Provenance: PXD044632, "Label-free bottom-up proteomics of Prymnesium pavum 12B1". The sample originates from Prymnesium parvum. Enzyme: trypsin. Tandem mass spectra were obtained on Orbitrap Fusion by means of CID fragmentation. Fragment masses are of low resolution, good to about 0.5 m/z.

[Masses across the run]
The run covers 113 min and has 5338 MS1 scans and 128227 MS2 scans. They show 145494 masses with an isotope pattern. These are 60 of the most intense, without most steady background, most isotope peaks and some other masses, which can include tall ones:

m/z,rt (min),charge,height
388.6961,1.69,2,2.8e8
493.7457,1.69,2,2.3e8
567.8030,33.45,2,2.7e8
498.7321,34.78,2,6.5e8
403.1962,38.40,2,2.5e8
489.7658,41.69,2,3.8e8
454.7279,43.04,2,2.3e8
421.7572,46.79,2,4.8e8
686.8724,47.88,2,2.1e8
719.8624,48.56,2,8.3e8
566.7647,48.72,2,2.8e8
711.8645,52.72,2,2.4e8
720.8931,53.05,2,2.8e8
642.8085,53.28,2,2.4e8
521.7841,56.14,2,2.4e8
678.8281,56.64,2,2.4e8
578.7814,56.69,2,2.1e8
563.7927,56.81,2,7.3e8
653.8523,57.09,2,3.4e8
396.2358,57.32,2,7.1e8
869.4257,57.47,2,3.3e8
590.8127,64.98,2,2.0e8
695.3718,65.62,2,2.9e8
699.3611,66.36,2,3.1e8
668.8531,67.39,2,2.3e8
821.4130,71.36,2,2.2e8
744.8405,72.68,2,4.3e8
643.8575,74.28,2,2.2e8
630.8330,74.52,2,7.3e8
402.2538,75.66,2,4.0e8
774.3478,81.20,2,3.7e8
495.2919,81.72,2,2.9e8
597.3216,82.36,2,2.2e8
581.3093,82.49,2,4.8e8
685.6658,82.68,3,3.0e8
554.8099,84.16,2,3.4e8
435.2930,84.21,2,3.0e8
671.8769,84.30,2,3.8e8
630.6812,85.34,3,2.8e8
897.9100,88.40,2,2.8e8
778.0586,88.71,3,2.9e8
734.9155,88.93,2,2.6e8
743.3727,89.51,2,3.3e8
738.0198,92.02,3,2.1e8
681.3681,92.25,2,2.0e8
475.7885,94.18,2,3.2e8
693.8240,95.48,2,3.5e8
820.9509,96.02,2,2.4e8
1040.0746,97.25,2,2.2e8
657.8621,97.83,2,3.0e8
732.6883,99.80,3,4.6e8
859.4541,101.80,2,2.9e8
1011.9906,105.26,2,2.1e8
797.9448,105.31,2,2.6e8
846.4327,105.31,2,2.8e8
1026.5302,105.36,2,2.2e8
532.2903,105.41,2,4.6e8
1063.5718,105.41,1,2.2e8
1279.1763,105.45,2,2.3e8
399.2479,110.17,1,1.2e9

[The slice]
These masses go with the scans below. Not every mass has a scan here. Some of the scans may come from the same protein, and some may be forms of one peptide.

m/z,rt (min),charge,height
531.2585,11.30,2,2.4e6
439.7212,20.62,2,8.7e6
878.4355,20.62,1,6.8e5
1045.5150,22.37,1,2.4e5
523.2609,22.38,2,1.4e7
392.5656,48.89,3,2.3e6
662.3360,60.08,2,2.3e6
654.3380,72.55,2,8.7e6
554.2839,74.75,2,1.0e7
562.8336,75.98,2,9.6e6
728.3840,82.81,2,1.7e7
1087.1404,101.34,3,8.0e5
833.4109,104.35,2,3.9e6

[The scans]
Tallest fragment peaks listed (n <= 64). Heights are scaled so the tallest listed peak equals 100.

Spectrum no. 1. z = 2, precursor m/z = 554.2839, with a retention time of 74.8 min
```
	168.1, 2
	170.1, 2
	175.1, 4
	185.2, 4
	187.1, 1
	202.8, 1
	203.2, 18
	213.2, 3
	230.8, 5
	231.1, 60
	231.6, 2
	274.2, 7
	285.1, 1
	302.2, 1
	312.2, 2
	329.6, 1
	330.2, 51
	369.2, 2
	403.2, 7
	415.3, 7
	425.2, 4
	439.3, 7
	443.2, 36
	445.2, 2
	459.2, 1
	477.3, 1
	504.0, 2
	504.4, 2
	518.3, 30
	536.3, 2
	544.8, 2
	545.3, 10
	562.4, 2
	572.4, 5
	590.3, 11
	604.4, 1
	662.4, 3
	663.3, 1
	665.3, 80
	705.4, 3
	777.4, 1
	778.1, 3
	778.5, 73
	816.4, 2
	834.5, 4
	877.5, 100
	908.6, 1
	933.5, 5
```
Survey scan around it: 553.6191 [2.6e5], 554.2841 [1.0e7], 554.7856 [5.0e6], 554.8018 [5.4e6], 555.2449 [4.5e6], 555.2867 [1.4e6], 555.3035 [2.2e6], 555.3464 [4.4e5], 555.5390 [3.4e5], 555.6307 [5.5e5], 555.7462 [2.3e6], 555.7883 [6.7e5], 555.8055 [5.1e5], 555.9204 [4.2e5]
Plausible peptides:
* TEVLFDEVR (prob. 99%)
From: Aconitate hydratase B (AB1Y20_016560, A0AB34IB11)
Marked peaks: [(175.1, "y1"), (203.2, "a2"), (213.2, "b2-18"), (231.1, "b2"), (274.2, "y2"), (330.2, "b3"), (403.2, "y3"), (415.3, "a4"), (425.2, "b4-18"), (439.3, "y7^2+"), (443.2, "b4"), (504.0, "y8^2+"), (518.3, "y4"), (545.3, "precursor-18^2+"), (562.4, "a5"), (572.4, "b5-18"), (590.3, "b5"), (665.3, "y5"), (705.4, "b6"), (778.5, "y6"), (816.4, "b7-18"), (834.5, "b7"), (877.5, "y7"), (933.5, "b8")]

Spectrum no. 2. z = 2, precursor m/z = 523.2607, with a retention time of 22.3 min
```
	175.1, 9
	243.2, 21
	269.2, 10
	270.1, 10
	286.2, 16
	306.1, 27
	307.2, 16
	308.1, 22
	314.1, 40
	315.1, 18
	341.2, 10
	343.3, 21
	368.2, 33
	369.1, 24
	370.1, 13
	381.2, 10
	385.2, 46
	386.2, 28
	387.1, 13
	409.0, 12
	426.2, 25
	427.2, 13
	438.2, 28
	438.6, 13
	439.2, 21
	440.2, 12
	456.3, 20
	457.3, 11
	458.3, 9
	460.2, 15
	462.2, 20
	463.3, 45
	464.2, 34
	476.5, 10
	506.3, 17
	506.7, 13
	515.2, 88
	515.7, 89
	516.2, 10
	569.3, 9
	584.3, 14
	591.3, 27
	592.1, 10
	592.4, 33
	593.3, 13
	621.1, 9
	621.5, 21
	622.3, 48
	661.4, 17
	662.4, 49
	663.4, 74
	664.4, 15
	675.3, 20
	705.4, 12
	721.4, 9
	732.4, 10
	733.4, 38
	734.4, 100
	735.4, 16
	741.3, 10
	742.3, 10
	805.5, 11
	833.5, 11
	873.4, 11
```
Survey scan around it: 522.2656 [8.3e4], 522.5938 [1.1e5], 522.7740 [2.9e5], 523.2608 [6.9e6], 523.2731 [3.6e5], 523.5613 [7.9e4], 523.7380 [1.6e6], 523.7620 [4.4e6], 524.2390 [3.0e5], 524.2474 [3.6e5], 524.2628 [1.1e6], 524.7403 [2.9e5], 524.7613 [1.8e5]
Plausible peptides:
* AGNAAAQGVMR (prob. 99%)
From: Aconitate hydratase B (AB1Y20_016560, A0AB34IB11)
Marked peaks: [(175.1, "y1"), (243.2, "b3"), (286.2, "a4"), (306.1, "y2"), (314.1, "b4"), (368.2, "b5-17"), (385.2, "b5"), (438.2, "b6-18"), (456.3, "b6"), (462.2, "y4"), (515.2, "precursor-17^2+"), (584.3, "b7"), (661.4, "y6"), (732.4, "y7")]

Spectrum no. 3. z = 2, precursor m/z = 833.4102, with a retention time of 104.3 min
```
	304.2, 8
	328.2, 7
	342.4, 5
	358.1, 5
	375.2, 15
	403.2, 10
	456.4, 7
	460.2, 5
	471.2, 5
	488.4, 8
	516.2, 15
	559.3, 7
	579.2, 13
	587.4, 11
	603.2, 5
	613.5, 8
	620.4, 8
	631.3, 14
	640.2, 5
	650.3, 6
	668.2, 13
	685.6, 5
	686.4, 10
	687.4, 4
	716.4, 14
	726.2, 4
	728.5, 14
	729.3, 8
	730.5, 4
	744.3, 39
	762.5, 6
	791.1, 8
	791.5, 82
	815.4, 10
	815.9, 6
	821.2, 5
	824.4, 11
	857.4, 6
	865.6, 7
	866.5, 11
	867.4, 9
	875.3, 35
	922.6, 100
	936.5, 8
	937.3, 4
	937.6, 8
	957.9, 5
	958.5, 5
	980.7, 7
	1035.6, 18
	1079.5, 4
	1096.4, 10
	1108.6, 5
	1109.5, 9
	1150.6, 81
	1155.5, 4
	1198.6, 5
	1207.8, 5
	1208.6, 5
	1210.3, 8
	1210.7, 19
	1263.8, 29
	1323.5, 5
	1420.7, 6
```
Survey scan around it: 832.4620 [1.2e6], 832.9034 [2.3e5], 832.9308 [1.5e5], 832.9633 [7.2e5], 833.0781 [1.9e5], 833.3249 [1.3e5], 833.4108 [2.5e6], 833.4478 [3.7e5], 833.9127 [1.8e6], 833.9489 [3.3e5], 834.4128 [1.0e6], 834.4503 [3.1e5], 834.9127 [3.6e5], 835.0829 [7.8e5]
Plausible peptides:
* MGDVIDIMPYEGVVK (prob. 99%)
From: Aconitate hydratase B (AB1Y20_016560, A0AB34IB11)
Marked peaks: [(304.2, "b3"), (328.2, "y3-17"), (375.2, "a4"), (403.2, "b4"), (488.4, "a5"), (516.2, "b5"), (603.2, "a6"), (631.3, "b6"), (744.3, "b7"), (791.5, "y7"), (824.4, "precursor-18^2+"), (857.4, "b8-18"), (875.3, "b8"), (922.6, "y8"), (1035.6, "y9"), (1150.6, "y10"), (1263.8, "y11"), (1420.7, "b13")]

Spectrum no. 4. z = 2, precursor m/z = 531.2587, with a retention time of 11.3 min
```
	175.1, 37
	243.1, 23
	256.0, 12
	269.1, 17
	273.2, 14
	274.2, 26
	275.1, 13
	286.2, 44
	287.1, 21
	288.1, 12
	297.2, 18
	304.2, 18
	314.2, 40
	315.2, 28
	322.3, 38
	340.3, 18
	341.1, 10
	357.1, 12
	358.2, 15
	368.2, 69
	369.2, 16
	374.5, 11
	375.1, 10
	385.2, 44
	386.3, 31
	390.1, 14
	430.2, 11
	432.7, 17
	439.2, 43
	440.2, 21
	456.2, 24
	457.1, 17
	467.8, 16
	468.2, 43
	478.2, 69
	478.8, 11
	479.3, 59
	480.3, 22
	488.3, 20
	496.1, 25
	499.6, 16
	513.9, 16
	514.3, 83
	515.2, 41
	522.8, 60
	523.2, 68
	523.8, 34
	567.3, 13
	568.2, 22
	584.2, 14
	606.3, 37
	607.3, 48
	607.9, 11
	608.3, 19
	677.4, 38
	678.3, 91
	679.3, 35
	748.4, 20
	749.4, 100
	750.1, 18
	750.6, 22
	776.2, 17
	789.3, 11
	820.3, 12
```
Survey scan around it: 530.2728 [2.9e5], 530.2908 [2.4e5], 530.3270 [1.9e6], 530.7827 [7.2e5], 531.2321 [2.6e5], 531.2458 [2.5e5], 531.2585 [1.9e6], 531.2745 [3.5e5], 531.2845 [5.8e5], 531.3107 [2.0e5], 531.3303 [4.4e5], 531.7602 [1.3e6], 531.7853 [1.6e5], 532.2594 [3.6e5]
Relative to scan 2, the neutral mass is about 16.00 Da heavier. Recurring here: scan 2's b3, b4, b5, b6 and y1. Moved by the same mass: scan 2's y2 to 322.3, y4 to 478.2, y6 to 677.4, y7 to 748.4.
Plausible peptides:
* AGNAAAQGVM[+15.9949]R (prob. 99%)
From: Aconitate hydratase B (AB1Y20_016560, A0AB34IB11)
Marked peaks: [(175.1, "y1"), (243.1, "b3"), (286.2, "a4"), (297.2, "b4-17"), (314.2, "b4"), (322.3, "y2"), (385.2, "b5"), (456.2, "b6"), (478.2, "y4"), (567.3, "b7-17"), (606.3, "y5"), (677.4, "y6"), (748.4, "y7")]

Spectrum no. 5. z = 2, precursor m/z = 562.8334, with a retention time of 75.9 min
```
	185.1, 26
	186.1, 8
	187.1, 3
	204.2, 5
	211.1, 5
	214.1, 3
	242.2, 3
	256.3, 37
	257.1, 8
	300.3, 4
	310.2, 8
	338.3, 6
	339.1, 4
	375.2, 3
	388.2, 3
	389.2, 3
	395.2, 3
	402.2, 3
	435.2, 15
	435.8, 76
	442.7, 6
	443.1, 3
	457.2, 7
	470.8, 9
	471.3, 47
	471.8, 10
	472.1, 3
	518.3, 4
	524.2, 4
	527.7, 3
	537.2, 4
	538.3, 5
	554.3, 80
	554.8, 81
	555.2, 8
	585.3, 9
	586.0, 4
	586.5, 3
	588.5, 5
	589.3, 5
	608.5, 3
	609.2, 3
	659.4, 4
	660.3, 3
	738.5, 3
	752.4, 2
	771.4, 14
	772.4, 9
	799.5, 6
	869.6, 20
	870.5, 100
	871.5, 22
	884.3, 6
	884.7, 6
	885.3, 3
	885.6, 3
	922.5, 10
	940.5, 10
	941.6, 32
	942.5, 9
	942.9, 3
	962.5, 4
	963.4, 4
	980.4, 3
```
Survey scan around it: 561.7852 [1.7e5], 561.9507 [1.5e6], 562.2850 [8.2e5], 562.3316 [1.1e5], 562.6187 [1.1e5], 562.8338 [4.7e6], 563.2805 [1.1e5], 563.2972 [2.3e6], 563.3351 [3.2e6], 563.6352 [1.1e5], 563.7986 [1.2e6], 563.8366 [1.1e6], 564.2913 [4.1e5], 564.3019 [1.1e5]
Plausible peptides:
* ALAPIAAEALGK (prob. 99%)
From: Aconitate hydratase B (AB1Y20_016560, A0AB34IB11)
Marked peaks: [(185.1, "b2"), (204.2, "y2"), (256.3, "b3"), (388.2, "y4"), (435.2, "y9^2+"), (471.3, "y10^2+"), (554.3, "precursor-18^2+"), (554.8, "precursor-17^2+"), (588.5, "y6"), (608.5, "b7"), (659.4, "y7"), (869.6, "y9"), (922.5, "y10-18"), (940.5, "y10")]

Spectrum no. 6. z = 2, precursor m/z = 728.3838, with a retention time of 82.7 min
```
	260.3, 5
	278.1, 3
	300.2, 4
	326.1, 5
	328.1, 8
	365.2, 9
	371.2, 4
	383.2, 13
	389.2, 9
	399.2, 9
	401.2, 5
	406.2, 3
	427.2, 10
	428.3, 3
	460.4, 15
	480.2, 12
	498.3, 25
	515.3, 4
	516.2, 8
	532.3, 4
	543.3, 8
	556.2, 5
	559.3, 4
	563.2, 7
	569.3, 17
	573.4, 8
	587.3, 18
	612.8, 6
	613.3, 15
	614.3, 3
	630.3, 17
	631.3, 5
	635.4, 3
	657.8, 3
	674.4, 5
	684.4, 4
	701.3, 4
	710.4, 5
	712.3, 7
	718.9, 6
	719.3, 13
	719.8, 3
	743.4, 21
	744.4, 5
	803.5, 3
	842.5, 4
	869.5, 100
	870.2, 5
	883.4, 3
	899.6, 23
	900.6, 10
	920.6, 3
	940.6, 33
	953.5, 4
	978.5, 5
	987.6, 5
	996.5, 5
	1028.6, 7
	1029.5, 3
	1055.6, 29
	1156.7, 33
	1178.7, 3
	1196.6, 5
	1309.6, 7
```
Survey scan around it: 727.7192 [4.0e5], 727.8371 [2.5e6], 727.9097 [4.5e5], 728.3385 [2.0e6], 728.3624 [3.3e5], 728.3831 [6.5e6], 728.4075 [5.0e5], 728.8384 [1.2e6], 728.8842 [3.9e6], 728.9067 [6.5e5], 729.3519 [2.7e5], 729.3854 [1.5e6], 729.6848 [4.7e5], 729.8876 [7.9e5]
Plausible peptides:
* EGITDAPAQIAELK (prob. 99%)
From: Aconitate hydratase B (AB1Y20_016560, A0AB34IB11)
Marked peaks: [(260.3, "y2"), (300.2, "b3"), (371.2, "y3-18"), (383.2, "b4-18"), (389.2, "y3"), (401.2, "b4"), (460.4, "y4"), (498.3, "b5-18"), (516.2, "b5"), (559.3, "a6"), (569.3, "b6-18"), (573.4, "y5"), (587.3, "b6"), (635.4, "y12^2+"), (701.3, "y6"), (719.3, "precursor-18^2+"), (869.5, "y8"), (883.4, "b9"), (940.6, "y9"), (978.5, "b10-18"), (996.5, "b10"), (1055.6, "y10"), (1156.7, "y11"), (1178.7, "b12-18"), (1196.6, "b12"), (1309.6, "b13")]

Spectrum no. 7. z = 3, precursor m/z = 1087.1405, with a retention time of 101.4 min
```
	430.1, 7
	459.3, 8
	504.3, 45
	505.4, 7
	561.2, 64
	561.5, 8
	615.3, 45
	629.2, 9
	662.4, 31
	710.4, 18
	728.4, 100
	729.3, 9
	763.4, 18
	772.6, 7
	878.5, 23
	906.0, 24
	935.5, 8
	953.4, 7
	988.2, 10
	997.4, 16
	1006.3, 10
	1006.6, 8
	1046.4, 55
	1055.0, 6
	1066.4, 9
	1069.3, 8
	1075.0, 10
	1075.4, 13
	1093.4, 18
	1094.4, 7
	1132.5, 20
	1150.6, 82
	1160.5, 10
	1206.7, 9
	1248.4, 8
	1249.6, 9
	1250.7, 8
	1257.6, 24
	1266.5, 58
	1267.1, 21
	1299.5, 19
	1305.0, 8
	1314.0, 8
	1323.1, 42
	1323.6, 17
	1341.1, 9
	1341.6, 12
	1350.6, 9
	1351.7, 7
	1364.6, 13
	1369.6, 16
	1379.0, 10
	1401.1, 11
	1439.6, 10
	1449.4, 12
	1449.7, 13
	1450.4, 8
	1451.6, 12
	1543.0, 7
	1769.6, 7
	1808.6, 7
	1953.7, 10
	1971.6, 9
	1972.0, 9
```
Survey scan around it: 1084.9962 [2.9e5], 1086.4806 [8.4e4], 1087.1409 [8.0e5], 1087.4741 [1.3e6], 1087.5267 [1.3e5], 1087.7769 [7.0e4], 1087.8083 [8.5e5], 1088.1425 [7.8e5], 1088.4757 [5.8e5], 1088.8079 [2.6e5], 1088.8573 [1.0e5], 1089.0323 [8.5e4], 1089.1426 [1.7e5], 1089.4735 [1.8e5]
Plausible peptides:
* AC[+57.0215]GVAGVLPGDYC[+57.0215]EPMMTTVGSQDTTGPMTR (prob. 99%)
From: Aconitate hydratase B (AB1Y20_016560, A0AB34IB11)
Marked peaks: [(459.3, "b5"), (504.3, "y4"), (505.4, "y4 isotope"), (561.2, "y5"), (615.3, "b7"), (662.4, "y6"), (710.4, "b8-18"), (728.4, "b8"), (729.3, "b8 isotope"), (763.4, "y7"), (878.5, "y8"), (906.0, "y17^2+"), (997.4, "b11"), (1006.3, "b19^2+ or y9"), (1046.4, "b20-18^2+"), (1075.0, "b21-18^2+"), (1093.4, "y10"), (1094.4, "y10 isotope"), (1150.6, "y11"), (1160.5, "b12"), (1249.6, "y12"), (1250.7, "y12 isotope"), (1257.6, "y23-18^2+"), (1266.5, "y23^2+"), (1299.5, "b25^2+"), (1323.1, "y24^2+"), (1341.1, "b26-18^2+"), (1350.6, "y13"), (1351.7, "y13 isotope"), (1369.6, "b27-18^2+"), (1379.0, "b27^2+"), (1401.1, "y26^2+"), (1449.7, "b14"), (1451.6, "y14"), (1543.0, "b30^2+"), (1808.6, "b17")]

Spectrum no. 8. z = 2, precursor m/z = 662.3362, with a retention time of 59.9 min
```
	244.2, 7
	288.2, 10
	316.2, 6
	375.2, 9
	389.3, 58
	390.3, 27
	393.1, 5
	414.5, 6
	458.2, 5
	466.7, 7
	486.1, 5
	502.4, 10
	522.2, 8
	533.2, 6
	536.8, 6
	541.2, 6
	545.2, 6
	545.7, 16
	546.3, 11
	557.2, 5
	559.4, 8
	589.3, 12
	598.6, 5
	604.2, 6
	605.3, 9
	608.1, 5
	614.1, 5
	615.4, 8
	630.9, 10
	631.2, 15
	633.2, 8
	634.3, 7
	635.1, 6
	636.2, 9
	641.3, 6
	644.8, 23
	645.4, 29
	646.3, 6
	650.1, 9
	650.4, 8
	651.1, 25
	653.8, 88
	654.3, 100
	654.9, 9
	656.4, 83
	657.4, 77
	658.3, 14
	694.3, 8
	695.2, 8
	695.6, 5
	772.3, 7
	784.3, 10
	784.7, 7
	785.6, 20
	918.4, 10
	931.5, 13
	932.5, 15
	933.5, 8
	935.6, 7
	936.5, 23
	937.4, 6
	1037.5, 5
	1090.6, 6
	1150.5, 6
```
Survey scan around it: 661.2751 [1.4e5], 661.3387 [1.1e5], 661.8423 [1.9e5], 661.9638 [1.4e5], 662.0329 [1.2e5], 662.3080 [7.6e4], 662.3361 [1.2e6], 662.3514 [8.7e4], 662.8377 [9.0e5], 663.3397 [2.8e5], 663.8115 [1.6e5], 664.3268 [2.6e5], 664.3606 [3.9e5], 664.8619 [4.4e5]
Plausible peptides:
* FSGTM[+15.9949]QPGITLR (prob. 99%)
From: Aconitate hydratase B (AB1Y20_016560, A0AB34IB11)
Marked peaks: [(288.2, "y2"), (375.2, "b4-18"), (389.3, "y3"), (393.1, "b4"), (502.4, "y4"), (522.2, "b5-18"), (559.4, "y5"), (650.4, "b6-18"), (653.8, "precursor-18^2+"), (654.3, "precursor-17^2+"), (656.4, "y6"), (918.4, "b9-17"), (931.5, "y8"), (935.6, "b9")]

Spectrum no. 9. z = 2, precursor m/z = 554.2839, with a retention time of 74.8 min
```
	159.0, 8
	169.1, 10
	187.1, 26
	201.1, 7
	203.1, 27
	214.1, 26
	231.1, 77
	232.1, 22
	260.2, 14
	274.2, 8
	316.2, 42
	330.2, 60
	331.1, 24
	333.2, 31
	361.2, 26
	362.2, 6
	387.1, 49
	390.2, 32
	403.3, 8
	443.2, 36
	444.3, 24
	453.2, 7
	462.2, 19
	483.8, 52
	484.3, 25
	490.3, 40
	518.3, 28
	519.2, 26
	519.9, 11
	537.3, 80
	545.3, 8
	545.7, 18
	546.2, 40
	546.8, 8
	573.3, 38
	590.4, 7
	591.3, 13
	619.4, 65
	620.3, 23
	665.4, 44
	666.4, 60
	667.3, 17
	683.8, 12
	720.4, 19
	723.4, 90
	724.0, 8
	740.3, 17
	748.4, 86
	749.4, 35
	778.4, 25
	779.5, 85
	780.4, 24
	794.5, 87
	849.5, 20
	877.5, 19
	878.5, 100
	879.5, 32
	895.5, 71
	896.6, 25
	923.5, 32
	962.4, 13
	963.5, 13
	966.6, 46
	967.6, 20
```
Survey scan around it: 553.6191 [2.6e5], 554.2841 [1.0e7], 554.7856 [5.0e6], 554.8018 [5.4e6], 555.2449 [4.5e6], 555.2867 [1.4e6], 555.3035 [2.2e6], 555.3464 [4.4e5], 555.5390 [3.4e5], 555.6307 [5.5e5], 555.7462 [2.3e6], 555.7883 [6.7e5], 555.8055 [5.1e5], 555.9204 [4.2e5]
The same precursor as scan 1 and at about the same time. Shared peaks include scan 1's b4, b5, y2, y3, y4, y5, y6 and y7.
Plausible peptides:
* TEVLFDEVR (prob. 90%)
From: Aconitate hydratase B (AB1Y20_016560, A0AB34IB11)
Marked peaks: [(203.1, "a2"), (231.1, "b2"), (274.2, "y2"), (330.2, "b3"), (333.2, "y5^2+"), (403.3, "y3"), (443.2, "b4"), (518.3, "y4"), (545.3, "precursor-18^2+"), (590.4, "b5"), (665.4, "y5"), (778.4, "y6"), (877.5, "y7")]

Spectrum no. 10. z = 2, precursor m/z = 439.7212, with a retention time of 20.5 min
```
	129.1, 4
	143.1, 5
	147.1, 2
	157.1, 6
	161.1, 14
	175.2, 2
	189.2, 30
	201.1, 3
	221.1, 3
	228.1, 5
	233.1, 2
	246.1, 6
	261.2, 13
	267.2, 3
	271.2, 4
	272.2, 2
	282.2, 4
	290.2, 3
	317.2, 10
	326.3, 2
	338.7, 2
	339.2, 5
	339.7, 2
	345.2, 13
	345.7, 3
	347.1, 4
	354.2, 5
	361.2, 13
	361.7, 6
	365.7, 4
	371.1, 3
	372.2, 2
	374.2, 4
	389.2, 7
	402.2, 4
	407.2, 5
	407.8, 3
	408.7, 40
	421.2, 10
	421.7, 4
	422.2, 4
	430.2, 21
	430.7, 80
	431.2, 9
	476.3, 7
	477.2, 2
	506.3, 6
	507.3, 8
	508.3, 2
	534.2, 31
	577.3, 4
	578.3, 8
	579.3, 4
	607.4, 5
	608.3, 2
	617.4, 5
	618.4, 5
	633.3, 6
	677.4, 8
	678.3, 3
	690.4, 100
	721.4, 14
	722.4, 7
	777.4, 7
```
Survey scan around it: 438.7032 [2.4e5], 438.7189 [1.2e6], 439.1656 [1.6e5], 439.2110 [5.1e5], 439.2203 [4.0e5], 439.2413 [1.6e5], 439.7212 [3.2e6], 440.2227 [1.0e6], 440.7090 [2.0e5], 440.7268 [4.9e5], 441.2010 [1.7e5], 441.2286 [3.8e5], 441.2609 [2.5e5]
Plausible peptides:
* TSGVC[+57.0215]IGGK (prob. 99%)
From: Aconitate hydratase B (AB1Y20_016560, A0AB34IB11)
Marked peaks: [(147.1, "y1"), (161.1, "a2"), (189.2, "b2"), (228.1, "b3-18"), (246.1, "b3"), (261.2, "y3"), (317.2, "y6^2+ or a4"), (345.2, "b4"), (374.2, "y4"), (430.7, "precursor-18^2+"), (534.2, "y5"), (618.4, "b6"), (633.3, "y6"), (690.4, "y7"), (777.4, "y8")]

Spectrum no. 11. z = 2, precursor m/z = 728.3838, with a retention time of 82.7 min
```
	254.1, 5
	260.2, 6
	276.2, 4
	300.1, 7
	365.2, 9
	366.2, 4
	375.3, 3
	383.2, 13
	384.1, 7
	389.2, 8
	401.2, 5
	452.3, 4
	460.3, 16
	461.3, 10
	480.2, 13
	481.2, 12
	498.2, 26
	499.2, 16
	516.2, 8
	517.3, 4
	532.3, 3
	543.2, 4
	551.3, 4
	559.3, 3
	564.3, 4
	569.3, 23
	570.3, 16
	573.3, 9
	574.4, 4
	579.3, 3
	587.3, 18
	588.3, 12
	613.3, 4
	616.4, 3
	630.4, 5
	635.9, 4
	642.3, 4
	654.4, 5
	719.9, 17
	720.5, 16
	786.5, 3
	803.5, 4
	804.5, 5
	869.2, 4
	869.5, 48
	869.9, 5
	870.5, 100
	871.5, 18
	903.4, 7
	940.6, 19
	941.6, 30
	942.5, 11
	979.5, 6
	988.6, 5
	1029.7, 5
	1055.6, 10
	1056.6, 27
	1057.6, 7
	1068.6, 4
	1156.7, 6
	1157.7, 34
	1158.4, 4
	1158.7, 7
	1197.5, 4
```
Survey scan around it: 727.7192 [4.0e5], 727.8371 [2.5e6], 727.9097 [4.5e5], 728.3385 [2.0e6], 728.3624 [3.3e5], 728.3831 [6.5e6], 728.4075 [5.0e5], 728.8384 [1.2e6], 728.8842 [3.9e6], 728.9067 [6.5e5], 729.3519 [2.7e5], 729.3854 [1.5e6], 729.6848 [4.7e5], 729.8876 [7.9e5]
Same precursor as scan 6 and at about the same time. The peaks in common include scan 6's y2, y3, y4, y5, y8, y9, y10 and y11.
Plausible peptides:
* EGITDAPAQIAELK (prob. 99%)
From: Aconitate hydratase B (AB1Y20_016560, A0AB34IB11)
Marked peaks: [(260.2, "y2"), (300.1, "b3"), (383.2, "b4-18"), (389.2, "y3"), (401.2, "b4"), (460.3, "y4"), (498.2, "b5-18"), (516.2, "b5"), (559.3, "a6"), (569.3, "b6-18"), (573.3, "y5"), (574.4, "y5 isotope"), (587.3, "b6"), (869.5, "y8"), (940.6, "y9"), (979.5, "b10-17"), (1055.6, "y10"), (1156.7, "y11")]

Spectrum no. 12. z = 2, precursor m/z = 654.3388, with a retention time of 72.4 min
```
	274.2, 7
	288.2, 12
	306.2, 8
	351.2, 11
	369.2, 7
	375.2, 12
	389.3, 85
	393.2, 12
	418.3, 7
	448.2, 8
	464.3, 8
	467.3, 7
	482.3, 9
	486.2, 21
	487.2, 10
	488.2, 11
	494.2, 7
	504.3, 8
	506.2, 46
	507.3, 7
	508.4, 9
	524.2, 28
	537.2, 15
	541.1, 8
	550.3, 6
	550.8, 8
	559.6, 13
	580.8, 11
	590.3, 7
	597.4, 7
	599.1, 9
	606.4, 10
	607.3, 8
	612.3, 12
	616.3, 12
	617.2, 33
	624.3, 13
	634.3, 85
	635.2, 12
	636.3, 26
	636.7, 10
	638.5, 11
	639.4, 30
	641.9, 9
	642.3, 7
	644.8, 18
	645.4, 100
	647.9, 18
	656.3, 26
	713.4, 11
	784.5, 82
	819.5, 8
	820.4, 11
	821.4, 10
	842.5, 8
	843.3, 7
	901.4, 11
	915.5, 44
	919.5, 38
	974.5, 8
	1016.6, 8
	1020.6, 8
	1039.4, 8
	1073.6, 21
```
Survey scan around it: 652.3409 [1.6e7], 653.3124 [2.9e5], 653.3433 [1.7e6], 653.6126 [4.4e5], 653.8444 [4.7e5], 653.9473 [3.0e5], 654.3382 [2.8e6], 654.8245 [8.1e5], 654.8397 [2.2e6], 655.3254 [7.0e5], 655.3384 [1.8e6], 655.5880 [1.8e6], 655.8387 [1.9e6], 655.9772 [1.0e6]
Against scan 8, this peptide measures about 15.99 Da lighter. Recurring here: scan 8's b4, y2, y3 and y6. Shifted by that mass: scan 8's b9 to 919.5, y8 to 915.5.
Plausible peptides:
* FSGTMQPGITLR (prob. 99%)
From: Aconitate hydratase B (AB1Y20_016560, A0AB34IB11)
Marked peaks: [(274.2, "b3-18"), (288.2, "y2"), (375.2, "b4-18"), (389.3, "y3"), (393.2, "b4"), (506.2, "b5-18"), (507.3, "b5-18 isotope"), (524.2, "b5"), (624.3, "a6"), (634.3, "b6-18"), (639.4, "y6-17"), (645.4, "precursor-18^2+"), (656.3, "y6"), (784.5, "y7"), (901.4, "b9-18"), (915.5, "y8"), (919.5, "b9"), (1016.6, "y9"), (1020.6, "b10"), (1073.6, "y10")]

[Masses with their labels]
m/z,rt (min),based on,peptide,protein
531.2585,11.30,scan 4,AGNAAAQGVM[+15.9949]R,Aconitate hydratase B (A0AB34IB11)
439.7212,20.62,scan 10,TSGVC[+57.0215]IGGK,Aconitate hydratase B (A0AB34IB11)
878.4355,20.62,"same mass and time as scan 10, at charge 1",TSGVC[+57.0215]IGGK,Aconitate hydratase B (A0AB34IB11)
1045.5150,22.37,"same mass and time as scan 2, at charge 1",AGNAAAQGVMR,Aconitate hydratase B (A0AB34IB11)
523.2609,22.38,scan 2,AGNAAAQGVMR,Aconitate hydratase B (A0AB34IB11)
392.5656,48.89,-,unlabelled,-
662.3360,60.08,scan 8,FSGTM[+15.9949]QPGITLR,Aconitate hydratase B (A0AB34IB11)
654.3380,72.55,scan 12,FSGTMQPGITLR,Aconitate hydratase B (A0AB34IB11)
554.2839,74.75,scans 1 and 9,TEVLFDEVR,Aconitate hydratase B (A0AB34IB11)
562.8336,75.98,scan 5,ALAPIAAEALGK,Aconitate hydratase B (A0AB34IB11)
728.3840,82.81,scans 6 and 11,EGITDAPAQIAELK,Aconitate hydratase B (A0AB34IB11)
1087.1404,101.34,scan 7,AC[+57.0215]GVAGVLPGDYC[+57.0215]EPMMTTVGSQDTTGPMTR,Aconitate hydratase B (A0AB34IB11)
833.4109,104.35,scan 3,MGDVIDIMPYEGVVK,Aconitate hydratase B (A0AB34IB11)

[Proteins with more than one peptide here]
- Scans 1, 2, 3, 4, 5, 6, 7, 8, 9, 10, 11 and 12: 8 peptides of Aconitate hydratase B (AB1Y20_016560, A0AB34IB11). These scans cover residues 142-153, 170-180, 239-252, 294-302, 328-342, 357-365, 417-447 and 561-572 of its 900 residues.